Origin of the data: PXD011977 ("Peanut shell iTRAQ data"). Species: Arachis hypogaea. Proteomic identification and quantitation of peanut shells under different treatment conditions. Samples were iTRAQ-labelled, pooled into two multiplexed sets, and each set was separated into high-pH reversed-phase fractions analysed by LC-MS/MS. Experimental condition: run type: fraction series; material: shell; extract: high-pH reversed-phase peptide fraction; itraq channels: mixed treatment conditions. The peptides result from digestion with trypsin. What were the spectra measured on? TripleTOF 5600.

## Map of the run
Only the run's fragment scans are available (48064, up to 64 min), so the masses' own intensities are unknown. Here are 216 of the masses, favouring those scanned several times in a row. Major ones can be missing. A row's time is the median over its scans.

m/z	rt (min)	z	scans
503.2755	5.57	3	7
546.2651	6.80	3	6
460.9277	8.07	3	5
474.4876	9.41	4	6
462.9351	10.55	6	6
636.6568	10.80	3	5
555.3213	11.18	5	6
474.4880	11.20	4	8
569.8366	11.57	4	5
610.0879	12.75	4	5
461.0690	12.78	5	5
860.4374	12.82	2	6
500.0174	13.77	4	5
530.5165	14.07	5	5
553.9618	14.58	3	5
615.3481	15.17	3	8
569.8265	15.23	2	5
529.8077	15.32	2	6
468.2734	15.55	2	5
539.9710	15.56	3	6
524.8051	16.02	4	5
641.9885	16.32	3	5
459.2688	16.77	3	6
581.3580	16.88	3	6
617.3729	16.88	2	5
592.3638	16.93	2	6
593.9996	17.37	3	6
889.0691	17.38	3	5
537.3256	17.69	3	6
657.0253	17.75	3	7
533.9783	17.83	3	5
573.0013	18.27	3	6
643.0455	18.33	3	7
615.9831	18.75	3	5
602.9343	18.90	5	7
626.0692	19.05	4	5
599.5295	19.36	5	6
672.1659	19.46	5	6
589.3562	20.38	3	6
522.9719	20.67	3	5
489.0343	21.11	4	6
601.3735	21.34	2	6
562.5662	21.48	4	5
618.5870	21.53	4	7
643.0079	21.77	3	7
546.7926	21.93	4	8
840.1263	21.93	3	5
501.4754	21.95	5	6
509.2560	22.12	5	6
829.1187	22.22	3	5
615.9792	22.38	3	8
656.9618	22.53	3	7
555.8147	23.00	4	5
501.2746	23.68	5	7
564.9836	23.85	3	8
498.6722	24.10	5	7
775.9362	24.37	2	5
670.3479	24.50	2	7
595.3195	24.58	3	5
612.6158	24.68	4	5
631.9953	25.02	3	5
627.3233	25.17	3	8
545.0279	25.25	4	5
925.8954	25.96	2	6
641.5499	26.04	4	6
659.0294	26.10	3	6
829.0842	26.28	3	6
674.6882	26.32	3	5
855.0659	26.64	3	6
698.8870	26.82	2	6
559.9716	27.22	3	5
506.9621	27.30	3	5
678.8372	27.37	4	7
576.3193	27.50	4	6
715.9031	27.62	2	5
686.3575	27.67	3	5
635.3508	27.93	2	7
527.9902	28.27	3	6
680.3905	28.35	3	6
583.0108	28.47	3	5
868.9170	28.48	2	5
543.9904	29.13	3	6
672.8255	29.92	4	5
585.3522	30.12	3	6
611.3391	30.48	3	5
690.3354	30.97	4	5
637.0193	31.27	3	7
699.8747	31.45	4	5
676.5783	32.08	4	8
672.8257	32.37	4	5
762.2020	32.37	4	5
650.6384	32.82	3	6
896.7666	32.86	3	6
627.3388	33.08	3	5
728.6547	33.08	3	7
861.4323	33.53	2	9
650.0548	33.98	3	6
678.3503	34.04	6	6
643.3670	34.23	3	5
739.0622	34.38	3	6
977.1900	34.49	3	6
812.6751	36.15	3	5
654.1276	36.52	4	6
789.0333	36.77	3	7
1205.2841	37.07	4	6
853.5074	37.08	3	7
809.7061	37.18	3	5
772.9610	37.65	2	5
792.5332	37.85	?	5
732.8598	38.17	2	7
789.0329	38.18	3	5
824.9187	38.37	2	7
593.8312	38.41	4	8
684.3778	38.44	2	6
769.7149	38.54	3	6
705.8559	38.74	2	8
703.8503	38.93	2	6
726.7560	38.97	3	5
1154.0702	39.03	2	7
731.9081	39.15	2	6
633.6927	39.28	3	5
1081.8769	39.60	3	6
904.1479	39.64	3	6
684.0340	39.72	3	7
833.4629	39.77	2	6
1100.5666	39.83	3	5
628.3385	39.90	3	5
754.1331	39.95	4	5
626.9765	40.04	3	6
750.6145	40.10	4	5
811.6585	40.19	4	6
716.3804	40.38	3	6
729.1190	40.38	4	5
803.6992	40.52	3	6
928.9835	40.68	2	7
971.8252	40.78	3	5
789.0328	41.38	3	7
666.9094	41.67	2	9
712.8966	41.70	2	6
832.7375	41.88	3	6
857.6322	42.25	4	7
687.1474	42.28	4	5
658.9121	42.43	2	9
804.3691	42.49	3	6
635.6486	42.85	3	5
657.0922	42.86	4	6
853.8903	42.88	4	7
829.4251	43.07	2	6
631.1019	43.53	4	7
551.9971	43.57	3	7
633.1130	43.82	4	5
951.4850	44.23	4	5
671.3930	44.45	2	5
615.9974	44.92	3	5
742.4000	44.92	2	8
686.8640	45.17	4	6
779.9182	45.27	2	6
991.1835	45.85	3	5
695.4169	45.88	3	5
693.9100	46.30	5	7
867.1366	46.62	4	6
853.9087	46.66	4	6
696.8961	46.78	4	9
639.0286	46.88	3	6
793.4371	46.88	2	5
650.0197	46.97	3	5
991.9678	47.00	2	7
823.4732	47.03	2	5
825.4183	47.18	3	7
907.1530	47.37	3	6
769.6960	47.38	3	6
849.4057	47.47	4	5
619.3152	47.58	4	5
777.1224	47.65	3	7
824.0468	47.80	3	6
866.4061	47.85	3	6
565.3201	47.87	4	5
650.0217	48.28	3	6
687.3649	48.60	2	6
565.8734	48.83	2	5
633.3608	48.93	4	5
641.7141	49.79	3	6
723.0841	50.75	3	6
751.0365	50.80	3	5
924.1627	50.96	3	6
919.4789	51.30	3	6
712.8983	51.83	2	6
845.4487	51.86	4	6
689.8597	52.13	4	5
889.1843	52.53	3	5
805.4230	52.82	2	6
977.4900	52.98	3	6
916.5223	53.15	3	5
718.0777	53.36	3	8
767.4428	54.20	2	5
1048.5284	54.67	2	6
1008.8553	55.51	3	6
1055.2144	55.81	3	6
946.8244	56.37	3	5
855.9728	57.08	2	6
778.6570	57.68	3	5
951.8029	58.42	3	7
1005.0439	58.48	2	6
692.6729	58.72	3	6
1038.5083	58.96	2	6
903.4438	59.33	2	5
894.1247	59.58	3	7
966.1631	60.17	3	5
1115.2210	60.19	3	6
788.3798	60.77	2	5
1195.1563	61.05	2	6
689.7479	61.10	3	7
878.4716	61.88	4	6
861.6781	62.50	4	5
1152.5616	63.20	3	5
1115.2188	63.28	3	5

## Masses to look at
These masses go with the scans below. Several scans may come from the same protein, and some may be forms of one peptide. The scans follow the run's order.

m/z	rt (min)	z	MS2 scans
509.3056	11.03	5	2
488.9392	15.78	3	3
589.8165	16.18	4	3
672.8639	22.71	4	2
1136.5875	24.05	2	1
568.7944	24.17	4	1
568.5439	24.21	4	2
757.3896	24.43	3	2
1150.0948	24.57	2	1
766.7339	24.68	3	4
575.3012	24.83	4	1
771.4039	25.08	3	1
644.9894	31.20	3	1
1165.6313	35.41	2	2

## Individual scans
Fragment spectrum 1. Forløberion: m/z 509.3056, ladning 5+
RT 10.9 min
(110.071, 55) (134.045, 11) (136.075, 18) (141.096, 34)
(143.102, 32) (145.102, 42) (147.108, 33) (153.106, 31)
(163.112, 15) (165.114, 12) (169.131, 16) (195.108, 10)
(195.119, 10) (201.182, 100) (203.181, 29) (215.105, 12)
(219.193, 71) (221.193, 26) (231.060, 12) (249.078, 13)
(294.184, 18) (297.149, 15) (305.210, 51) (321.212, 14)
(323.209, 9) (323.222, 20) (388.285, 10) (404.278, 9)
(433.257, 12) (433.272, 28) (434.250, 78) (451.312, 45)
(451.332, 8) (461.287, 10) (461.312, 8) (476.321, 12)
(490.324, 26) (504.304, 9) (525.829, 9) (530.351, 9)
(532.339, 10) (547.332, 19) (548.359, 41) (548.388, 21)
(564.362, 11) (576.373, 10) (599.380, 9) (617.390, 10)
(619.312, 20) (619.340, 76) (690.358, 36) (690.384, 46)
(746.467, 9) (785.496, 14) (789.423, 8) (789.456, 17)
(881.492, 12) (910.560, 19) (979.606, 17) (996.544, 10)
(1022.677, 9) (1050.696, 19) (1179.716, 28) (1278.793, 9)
Peak annotations: 433.272 (b1) | 451.312 (y1) | 476.321 (a2) | 504.304 (b2) | 619.340 (b3) | 690.384 (b4) | 789.456 (b5)
Candidate: (+304.21)-QADAVPPVPSK(+304.21)PAQPK(+304.21) [highly likely, 90%]

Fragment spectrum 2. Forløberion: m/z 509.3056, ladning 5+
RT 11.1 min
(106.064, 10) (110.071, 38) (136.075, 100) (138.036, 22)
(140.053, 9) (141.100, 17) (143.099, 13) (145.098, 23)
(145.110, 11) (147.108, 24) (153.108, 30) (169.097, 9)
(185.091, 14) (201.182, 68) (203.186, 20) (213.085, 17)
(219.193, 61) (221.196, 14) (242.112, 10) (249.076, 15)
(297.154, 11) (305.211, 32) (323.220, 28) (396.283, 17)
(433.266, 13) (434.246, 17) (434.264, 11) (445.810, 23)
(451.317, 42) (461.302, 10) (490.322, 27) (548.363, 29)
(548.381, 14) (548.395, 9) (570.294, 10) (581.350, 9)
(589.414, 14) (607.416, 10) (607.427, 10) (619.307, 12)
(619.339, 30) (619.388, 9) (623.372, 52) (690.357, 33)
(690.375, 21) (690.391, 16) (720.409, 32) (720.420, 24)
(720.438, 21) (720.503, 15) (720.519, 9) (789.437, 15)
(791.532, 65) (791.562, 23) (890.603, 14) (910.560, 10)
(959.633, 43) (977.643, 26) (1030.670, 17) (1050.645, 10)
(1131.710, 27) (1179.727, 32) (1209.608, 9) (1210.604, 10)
Same precursor as scan 1 and at about the same time. The peaks in common include that scan's b1, b3, b4 and y1.
Peak annotations: 305.211 (tag ion) | 433.266 (b1) | 451.317 (y1) | 548.363 (y2) | 619.339 (b3) | 690.375 (b4) | 789.437 (b5)
Candidate: (+304.21)-QADAVPPVPSK(+304.21)PAQPK(+304.21) [highly likely, 90%]

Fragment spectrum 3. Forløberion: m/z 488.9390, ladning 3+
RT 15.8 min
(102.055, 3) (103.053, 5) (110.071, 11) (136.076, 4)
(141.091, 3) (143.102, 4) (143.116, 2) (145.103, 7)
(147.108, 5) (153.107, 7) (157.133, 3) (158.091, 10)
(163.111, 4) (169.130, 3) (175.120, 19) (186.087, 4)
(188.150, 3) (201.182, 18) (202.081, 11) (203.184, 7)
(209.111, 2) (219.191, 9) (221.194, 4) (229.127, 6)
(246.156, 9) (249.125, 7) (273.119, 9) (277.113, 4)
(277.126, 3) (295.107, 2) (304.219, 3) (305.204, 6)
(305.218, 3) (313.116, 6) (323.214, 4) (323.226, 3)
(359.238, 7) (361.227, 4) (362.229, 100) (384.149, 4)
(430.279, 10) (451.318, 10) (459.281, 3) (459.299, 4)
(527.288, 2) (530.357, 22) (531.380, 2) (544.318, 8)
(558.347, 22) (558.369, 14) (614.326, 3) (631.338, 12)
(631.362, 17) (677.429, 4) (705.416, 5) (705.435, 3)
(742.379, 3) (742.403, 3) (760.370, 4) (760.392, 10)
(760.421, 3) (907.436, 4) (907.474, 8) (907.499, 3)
Peak annotations: 102.055 (Imm-E) | 158.091 (y1-NH3) | 175.120 (y1) | 186.087 (int NA) | 202.081 (int SN) | 229.127 (y2-NH3) | 246.156 (y2) | 273.119 (int SNA) | 359.238 (y3) | 362.229 (b1) | 430.279 (y4) | 459.281 (b2) | 527.288 (y5-NH3) | 530.357 (a3) | 544.318 (y5) | 558.347 (b3) | 614.326 (y6-NH3) | 631.362 (y6) | 677.429 (a4) | 705.416 (b4) | 742.379 (y7-H2O) | 760.392 (y7) | 907.474 (y8)
Candidate: (+304.21)-GPVFESNAIAR [almost certain, 99%]

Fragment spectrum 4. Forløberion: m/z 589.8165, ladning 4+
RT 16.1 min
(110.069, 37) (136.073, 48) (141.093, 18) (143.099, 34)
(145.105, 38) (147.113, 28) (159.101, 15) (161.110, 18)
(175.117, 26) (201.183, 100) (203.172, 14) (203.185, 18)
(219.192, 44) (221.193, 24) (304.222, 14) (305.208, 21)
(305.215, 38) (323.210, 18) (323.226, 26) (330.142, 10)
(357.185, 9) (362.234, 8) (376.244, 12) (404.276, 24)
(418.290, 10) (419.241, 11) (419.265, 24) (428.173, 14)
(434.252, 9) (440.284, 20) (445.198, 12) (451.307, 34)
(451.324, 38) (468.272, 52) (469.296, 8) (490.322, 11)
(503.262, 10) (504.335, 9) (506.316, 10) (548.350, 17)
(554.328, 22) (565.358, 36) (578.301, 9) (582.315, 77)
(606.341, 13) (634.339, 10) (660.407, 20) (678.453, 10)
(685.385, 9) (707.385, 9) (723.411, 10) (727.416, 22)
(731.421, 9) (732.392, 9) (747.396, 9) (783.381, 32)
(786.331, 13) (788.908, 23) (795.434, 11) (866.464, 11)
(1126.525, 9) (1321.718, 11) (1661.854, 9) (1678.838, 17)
Peak annotations: 305.215 (tag ion) | 440.284 (a1) | 451.324 (y1) | 554.328 (a2) | 678.453 (y3) | 731.421 (y9++) | 783.381 (b10++) | 1678.838 (b11)
Candidate: (+304.21)-YNPTDC(+57.02)QRPELLNK(+304.21) [almost certain, 98%]

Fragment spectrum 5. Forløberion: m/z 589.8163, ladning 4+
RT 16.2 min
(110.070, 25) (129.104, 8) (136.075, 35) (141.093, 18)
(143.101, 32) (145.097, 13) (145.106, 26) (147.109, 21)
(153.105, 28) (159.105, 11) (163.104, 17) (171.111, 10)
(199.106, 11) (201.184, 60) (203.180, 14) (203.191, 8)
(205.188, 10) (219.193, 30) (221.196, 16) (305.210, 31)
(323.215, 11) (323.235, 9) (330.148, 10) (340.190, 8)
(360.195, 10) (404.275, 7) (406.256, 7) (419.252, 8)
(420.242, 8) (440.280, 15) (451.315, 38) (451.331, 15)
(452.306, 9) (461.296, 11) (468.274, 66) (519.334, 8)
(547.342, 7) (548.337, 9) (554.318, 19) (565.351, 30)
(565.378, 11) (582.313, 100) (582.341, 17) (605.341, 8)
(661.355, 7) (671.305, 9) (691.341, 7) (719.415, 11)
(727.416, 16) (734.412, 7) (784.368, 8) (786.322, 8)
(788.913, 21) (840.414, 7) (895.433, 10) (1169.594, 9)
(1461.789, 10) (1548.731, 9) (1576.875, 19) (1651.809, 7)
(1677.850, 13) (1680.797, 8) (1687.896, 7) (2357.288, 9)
Peak annotations: 136.075 (Imm-Y) | 305.210 (tag ion) | 440.280 (a1) | 451.315 (y1) | 468.274 (b1) | 547.342 (y2-H2O) | 548.337 (y2-NH3) | 554.318 (a2) | 565.351 (y2) | 582.313 (b2) | 661.355 (b3-H2O) | 788.913 (y10++) | 895.433 (b5) | 1461.789 (y9) | 1677.850 (y11)
Candidate: (+304.21)-YNPTDC(+57.02)QRPELLNK(+304.21) [highly likely, 90%]

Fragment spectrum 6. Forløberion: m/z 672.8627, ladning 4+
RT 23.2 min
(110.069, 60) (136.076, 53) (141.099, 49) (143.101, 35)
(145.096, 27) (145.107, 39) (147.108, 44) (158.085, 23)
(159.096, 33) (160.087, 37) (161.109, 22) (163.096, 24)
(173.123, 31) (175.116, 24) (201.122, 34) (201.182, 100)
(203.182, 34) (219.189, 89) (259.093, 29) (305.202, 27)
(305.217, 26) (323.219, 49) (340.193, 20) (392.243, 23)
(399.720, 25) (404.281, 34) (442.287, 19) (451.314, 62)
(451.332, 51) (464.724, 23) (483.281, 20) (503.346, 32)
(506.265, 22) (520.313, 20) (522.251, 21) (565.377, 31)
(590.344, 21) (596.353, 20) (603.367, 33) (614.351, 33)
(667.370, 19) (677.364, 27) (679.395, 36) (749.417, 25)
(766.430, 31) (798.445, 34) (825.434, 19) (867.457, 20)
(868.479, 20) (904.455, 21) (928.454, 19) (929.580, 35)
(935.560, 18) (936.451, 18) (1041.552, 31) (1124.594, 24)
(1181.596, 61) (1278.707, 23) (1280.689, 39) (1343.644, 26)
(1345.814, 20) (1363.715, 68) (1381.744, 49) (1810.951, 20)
Peak annotations: -
Candidate: unknown

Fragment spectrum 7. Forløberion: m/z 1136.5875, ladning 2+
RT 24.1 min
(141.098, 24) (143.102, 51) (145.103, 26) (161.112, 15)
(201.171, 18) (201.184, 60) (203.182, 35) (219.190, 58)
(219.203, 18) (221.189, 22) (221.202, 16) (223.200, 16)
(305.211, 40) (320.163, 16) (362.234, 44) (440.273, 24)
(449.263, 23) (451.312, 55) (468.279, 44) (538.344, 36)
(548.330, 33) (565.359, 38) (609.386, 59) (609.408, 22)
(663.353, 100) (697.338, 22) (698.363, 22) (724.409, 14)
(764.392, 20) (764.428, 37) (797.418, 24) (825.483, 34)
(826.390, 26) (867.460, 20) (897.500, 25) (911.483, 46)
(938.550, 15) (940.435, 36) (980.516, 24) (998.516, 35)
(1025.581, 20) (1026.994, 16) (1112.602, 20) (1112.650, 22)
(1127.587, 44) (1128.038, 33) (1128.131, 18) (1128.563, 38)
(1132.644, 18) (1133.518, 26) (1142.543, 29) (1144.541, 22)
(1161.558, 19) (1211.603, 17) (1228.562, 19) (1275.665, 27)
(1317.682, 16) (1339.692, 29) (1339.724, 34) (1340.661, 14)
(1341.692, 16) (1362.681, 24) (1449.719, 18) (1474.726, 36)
Peak annotations: 305.211 (tag ion) | 440.273 (a1) | 451.312 (y1) | 468.279 (b1) | 548.330 (y2-NH3) | 565.359 (y2) | 697.338 (b3) | 826.390 (b4) | 940.435 (b5) | 1025.581 (y6-H2O) | 1112.602 (y7-H2O)
Candidate: (+304.21)-YNDENTVSFVTMNK(+304.21) at M+2 [more likely than not, 70%]

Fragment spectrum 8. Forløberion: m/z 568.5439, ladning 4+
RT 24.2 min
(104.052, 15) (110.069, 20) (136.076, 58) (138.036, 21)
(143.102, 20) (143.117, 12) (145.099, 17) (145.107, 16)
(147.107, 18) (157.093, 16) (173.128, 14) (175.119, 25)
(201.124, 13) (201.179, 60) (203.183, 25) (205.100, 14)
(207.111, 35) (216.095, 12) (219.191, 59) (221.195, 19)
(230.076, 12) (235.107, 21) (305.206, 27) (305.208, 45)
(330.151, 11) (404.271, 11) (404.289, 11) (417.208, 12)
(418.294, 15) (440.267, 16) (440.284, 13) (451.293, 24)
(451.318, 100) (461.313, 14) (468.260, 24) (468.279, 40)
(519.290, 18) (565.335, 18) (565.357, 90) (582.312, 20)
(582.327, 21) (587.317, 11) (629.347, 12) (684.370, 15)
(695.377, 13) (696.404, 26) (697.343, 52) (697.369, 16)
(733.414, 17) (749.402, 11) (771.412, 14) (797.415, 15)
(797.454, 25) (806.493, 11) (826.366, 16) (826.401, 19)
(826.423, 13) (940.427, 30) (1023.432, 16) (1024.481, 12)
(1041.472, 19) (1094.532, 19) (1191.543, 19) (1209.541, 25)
Peak annotations: 104.052 (Imm-M) | 136.076 (Imm-Y) | 440.284 (a1) | 451.318 (y1) | 468.279 (b1) | 565.357 (y2) | 582.312 (b2) | 696.404 (y3) | 697.343 (b3) | 797.454 (y4) | 826.401 (b4) | 940.427 (b5) | 1041.472 (b6)
Candidate: (+304.21)-YNDENTVSFVTMNK(+304.21) at M+1 [almost certain, 99%]

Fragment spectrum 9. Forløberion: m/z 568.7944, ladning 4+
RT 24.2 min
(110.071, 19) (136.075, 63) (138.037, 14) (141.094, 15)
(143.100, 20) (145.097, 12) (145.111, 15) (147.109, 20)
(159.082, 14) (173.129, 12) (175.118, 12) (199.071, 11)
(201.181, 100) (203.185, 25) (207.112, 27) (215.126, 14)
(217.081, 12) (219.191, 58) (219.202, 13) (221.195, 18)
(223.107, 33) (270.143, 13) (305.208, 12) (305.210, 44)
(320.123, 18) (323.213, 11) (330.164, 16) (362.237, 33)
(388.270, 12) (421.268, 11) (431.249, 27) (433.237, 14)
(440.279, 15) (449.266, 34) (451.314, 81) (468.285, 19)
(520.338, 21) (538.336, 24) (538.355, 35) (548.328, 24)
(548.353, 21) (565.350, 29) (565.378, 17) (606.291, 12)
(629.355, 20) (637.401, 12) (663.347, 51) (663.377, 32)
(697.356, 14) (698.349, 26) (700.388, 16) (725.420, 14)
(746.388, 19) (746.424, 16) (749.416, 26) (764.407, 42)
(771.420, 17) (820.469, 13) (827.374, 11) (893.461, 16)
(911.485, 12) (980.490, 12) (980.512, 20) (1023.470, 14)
Peak annotations: -
Candidate: none found

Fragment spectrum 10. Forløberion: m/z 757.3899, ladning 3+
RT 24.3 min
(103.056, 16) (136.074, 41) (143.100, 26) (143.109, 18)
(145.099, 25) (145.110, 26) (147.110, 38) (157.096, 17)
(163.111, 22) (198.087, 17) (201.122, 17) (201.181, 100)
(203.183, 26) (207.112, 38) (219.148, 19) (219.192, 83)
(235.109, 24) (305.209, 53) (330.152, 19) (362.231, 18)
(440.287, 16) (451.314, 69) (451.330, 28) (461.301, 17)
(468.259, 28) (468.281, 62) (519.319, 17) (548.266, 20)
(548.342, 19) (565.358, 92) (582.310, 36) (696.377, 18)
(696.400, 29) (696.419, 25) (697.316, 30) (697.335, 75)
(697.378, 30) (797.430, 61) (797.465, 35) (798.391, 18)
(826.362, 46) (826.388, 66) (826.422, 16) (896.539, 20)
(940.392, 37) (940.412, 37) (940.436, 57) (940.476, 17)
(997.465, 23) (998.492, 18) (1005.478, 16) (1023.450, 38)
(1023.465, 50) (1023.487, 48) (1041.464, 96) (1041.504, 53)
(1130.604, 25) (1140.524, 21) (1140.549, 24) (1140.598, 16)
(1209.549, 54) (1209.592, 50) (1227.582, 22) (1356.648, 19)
Peak annotations: 136.074 (Imm-Y) | 305.209 (tag ion) | 440.287 (a1) | 451.314 (y1) | 468.281 (b1) | 548.342 (y2-NH3) | 565.358 (y2) | 582.310 (b2) | 696.400 (y3) | 697.335 (b3) | 798.391 (a4) | 826.388 (b4) | 940.436 (b5) | 1023.465 (b6-H2O) | 1041.464 (b6) | 1130.604 (y7) | 1140.549 (b7) | 1209.549 (b8-H2O) | 1227.582 (b8) | 1356.648 (b9-H2O)
Candidate: (+304.21)-YNDENTVSFVTMNK(+304.21) [almost certain, 99%]

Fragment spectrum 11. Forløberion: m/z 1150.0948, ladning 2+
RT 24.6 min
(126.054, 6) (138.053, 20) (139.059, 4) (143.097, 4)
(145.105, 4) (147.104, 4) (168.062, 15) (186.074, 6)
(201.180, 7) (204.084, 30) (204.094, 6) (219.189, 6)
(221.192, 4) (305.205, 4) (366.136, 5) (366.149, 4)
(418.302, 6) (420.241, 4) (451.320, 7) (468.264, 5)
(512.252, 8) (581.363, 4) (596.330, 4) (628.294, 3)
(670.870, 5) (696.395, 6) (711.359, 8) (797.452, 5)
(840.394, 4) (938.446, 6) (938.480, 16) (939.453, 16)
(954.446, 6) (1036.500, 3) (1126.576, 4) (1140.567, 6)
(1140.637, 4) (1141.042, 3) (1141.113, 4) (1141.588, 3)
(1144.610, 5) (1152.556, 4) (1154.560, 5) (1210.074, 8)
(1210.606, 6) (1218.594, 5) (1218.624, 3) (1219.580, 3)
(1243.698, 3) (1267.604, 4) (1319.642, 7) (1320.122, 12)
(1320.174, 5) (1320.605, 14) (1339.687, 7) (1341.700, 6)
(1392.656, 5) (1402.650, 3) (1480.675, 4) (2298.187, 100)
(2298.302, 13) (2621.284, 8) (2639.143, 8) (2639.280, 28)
Peak annotations: 451.320 (y1) | 596.330 (b2) | 696.395 (y3) | 711.359 (b3) | 797.452 (y4) | 840.394 (b4) | 954.446 (b5) | 1154.560 (b7) | 1243.698 (y8) | 2298.187 (p)
Candidate: (+304.21)-YQDENTVTFVTMNK(+304.21) at M+1 [highly likely, 90%]

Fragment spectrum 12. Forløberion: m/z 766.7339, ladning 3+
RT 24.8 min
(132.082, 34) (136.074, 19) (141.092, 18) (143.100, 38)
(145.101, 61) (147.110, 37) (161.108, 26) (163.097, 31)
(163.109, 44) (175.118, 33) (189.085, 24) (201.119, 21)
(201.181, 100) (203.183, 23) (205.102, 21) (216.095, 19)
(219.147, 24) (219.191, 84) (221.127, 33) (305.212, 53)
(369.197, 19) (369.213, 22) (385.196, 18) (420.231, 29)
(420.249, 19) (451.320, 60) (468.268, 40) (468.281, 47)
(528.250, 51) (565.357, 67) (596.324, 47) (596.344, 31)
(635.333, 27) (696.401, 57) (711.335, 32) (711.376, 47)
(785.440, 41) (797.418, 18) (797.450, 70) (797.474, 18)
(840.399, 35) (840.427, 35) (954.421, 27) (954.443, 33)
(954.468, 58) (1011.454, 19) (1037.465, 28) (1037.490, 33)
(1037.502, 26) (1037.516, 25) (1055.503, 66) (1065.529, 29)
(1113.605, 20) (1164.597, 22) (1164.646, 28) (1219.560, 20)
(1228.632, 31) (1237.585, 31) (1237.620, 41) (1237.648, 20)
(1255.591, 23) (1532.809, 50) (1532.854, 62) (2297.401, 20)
Peak annotations: 136.074 (Imm-Y) | 305.212 (tag ion) | 451.320 (y1) | 468.281 (b1) | 565.357 (y2) | 596.344 (b2) | 696.401 (y3) | 797.450 (y4) | 840.399 (b4) | 954.443 (b5) | 1037.490 (b6-H2O) | 1055.503 (b6) | 1237.585 (b8-H2O) | 1255.591 (b8)
Candidate: (+304.21)-YQDENTVTFVTMNK(+304.21) [almost certain, 99%]

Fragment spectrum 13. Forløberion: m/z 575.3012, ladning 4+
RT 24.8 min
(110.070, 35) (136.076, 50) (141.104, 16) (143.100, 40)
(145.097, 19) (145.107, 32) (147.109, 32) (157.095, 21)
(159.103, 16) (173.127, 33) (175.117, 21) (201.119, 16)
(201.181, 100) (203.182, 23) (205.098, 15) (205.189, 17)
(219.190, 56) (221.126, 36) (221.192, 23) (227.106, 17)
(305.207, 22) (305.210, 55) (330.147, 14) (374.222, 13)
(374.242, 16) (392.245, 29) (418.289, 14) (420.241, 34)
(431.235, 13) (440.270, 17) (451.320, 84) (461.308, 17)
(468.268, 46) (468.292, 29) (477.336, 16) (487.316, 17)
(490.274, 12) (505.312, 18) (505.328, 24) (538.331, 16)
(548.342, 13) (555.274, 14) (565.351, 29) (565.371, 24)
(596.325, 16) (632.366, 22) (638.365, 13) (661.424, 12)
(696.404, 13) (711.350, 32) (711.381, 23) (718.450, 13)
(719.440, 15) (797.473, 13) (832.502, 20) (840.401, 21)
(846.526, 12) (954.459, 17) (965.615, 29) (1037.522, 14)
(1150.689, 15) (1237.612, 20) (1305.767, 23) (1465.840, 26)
Same neutral mass as scan 12, at another charge and at about the same time. Recurring here: that scan's b4, b5, y1, y2 and y3.
Peak annotations: 136.076 (Imm-Y) | 305.210 (tag ion) | 451.320 (y1) | 468.268 (b1) | 548.342 (y2-NH3) | 565.371 (y2) | 596.325 (b2) | 696.404 (y3) | 711.350 (b3) | 840.401 (b4) | 954.459 (b5) | 1237.612 (b8-H2O)
Candidate: (+304.21)-YQDENTVTFVTMNK(+304.21) [almost certain, 99%]

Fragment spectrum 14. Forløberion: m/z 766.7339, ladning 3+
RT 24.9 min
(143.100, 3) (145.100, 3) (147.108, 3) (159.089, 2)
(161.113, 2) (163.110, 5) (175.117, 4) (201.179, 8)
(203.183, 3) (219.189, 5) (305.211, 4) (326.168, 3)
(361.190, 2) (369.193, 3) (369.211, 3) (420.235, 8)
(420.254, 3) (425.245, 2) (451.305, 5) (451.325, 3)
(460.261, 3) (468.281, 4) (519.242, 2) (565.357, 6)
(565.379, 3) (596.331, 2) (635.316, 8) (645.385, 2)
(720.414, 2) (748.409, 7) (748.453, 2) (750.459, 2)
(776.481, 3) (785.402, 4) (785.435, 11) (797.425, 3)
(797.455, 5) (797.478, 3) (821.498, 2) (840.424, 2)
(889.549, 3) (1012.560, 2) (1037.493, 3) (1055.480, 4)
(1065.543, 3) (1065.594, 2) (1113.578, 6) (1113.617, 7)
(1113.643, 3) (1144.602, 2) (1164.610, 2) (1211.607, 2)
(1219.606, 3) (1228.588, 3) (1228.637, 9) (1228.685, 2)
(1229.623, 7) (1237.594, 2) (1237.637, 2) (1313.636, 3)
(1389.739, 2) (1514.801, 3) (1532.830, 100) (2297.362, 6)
The same precursor as scan 12 and at about the same time. Recurring here: that scan's b1, b2, b6, y1, y2 and y4.
Peak annotations: 305.211 (tag ion) | 451.325 (y1) | 468.281 (b1) | 565.357 (y2) | 596.331 (b2) | 785.402 (y11-H2O++) | 797.455 (y4) | 1037.493 (b6-H2O) | 1055.480 (b6) | 1237.594 (b8-H2O)
Candidate: (+304.21)-YQDENTVTFVTMNK(+304.21) [highly likely, 90%]

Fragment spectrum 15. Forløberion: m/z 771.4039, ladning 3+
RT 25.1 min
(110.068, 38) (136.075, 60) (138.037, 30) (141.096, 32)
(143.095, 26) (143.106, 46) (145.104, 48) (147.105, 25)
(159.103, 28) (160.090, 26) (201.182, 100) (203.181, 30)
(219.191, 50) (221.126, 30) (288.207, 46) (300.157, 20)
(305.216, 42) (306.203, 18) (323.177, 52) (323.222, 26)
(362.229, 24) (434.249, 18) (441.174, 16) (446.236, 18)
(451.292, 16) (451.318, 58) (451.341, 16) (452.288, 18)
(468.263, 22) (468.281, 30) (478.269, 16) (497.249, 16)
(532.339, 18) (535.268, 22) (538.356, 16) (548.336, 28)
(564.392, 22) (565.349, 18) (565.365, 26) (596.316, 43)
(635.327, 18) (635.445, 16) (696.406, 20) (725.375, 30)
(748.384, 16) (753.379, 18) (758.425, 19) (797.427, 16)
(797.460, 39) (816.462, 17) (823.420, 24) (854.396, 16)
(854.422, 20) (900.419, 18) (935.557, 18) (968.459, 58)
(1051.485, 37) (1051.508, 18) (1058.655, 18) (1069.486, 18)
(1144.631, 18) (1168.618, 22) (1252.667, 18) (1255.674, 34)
Peak annotations: 136.075 (Imm-Y) | 305.216 (tag ion) | 451.318 (y1) | 468.281 (b1) | 548.336 (y2-NH3) | 565.365 (y2) | 696.406 (y3) | 725.375 (b3) | 797.460 (y4) | 854.422 (b4) | 968.459 (b5) | 1051.508 (b6-H2O) | 1144.631 (y7)
Candidate: (+304.21)-YQEENTVTFVTMNK(+304.21) [almost certain, 99%]

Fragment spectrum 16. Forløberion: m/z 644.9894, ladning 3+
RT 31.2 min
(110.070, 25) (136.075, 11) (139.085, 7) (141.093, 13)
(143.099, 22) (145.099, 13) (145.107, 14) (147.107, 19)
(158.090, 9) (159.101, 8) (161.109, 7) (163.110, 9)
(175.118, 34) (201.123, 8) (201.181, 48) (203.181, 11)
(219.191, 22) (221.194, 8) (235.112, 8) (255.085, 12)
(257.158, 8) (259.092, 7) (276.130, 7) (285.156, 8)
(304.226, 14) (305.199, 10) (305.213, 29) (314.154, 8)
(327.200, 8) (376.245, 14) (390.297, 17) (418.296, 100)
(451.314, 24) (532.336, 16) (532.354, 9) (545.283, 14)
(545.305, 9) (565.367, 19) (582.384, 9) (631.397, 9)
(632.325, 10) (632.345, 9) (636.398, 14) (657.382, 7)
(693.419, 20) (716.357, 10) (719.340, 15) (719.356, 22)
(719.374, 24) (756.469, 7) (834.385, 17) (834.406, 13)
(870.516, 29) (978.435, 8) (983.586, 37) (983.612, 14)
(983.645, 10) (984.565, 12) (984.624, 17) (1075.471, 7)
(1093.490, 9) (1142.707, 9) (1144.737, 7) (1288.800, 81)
Peak annotations: 158.090 (y1-NH3) | 175.118 (y1) | 305.213 (tag ion) | 390.297 (a1) | 418.296 (b1) | 545.305 (y4) | 565.367 (b2) | 632.345 (y5) | 693.419 (b3) | 719.374 (y6) | 834.385 (y7) | 978.435 (y9) | 1075.471 (y10-H2O) | 1093.490 (y10)
Candidate: (+304.21)-IFQFN(+0.98)GSN(+0.98)SSIQER [highly likely, 95%]

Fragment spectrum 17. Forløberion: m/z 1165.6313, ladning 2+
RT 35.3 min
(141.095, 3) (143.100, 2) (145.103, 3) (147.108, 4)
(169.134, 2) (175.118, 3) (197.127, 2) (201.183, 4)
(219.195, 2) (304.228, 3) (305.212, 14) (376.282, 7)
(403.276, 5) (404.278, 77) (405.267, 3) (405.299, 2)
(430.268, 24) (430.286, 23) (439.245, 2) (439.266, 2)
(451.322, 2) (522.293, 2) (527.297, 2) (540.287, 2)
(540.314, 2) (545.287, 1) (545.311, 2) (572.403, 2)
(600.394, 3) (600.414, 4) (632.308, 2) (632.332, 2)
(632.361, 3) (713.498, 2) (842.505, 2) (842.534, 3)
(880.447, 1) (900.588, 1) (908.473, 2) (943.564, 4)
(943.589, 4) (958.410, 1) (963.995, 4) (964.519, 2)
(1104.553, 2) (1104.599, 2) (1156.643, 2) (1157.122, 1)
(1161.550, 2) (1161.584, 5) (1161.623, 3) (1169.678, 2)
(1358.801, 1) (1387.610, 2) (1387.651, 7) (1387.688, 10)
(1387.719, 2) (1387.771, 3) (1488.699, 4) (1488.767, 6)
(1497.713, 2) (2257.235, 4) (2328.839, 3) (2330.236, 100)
Peak annotations: 175.118 (y1) | 305.212 (tag ion) | 376.282 (a1) | 404.278 (b1) | 430.286 (y4) | 545.311 (y5) | 572.403 (a3) | 600.394 (b3) | 632.332 (y6) | 713.498 (b4) | 842.534 (b5) | 943.564 (b6) | 963.995 (y18++) | 1104.553 (y10) | 1156.643 (p-H2O++) | 1157.122 (p-NH3++) | 1161.584 (y11) | 1169.678 (b8) | 1387.688 (y13)
Candidate: (+304.21)-VPVLETPEGPVFESN(+0.98)AIAR [almost certain, 98%]

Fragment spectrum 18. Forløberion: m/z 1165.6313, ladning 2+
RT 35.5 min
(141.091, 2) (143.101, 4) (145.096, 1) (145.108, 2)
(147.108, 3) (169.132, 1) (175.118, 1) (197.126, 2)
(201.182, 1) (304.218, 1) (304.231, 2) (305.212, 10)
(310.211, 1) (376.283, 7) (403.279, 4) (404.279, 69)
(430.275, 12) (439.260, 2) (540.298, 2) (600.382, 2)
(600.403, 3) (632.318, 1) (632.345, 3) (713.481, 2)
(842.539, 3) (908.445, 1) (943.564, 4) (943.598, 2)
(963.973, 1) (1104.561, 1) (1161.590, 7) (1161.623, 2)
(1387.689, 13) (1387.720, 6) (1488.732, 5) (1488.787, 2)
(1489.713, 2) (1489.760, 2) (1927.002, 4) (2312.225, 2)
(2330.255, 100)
Same precursor as scan 17 and at about the same time. Recurring here: scan 17's b5, b6, y1, y4, y6, y10, y11 and y13.
Peak annotations: 169.132 (int PV-CO) | 175.118 (y1) | 197.126 (int PV) | 305.212 (tag ion) | 310.211 (int PVL) | 376.283 (a1) | 404.279 (b1) | 430.275 (y4) | 540.298 (int PVLET) | 600.403 (b3) | 632.345 (y6) | 713.481 (b4) | 842.539 (b5) | 908.445 (y8) | 943.564 (b6) | 1104.561 (y10) | 1161.590 (y11) | 1387.689 (y13) | 1488.732 (y14) | 1927.002 (y18) | 2330.255 (p)
Candidate: (+304.21)-VPVLETPEGPVFESN(+0.98)AIAR [almost certain, 98%]

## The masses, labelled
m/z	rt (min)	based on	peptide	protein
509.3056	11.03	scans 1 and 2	(+304.21)-QADAVPPVPSK(+304.21)PAQPK(+304.21)	Elongation factor 1-gamma (A0A445EF60)
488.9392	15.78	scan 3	(+304.21)-GPVFESNAIAR	Elongation factor 1-gamma (A0A445EF60)
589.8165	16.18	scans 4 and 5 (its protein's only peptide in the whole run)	(+304.21)-YNPTDC(+57.02)QRPELLNK(+304.21)	Subtilisin-like protease (A0A445DHJ8) (rests on one peptide)
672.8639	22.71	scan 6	unknown	-
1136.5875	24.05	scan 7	(+304.21)-YNDENTVSFVTMNK(+304.21) at M+2 (uncertain)	Elongation factor 1-gamma (A0A445EF60), if the peptide is right
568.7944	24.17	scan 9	unknown	-
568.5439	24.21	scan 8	(+304.21)-YNDENTVSFVTMNK(+304.21) at M+1	Elongation factor 1-gamma (A0A445EF60)
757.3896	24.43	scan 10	(+304.21)-YNDENTVSFVTMNK(+304.21)	Elongation factor 1-gamma (A0A445EF60)
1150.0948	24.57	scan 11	(+304.21)-YQDENTVTFVTMNK(+304.21) at M+1	a variant or close relative of Elongation factor 1-gamma (A0A445EF60)
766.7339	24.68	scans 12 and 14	(+304.21)-YQDENTVTFVTMNK(+304.21)	a variant or close relative of Elongation factor 1-gamma (A0A445EF60)
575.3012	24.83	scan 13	(+304.21)-YQDENTVTFVTMNK(+304.21)	a variant or close relative of Elongation factor 1-gamma (A0A445EF60)
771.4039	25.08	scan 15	(+304.21)-YQEENTVTFVTMNK(+304.21)	a variant or close relative of Elongation factor 1-gamma (A0A445EF60)
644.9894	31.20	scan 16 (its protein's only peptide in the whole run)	(+304.21)-IFQFN(+0.98)GSN(+0.98)SSIQER	HP domain-containing protein (A0A445DHP5) (rests on one peptide)
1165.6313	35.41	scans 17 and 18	(+304.21)-VPVLETPEGPVFESN(+0.98)AIAR	Elongation factor 1-gamma (A0A445EF60)

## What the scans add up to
- Scans 1, 2, 3, 8, 10, 11, 12, 13, 14, 15, 17 and 18: 6 peptides of Elongation factor 1-gamma (Ahy_A02g008663, A0A445EF60) or of its close relatives. Scan 7 may belong here too.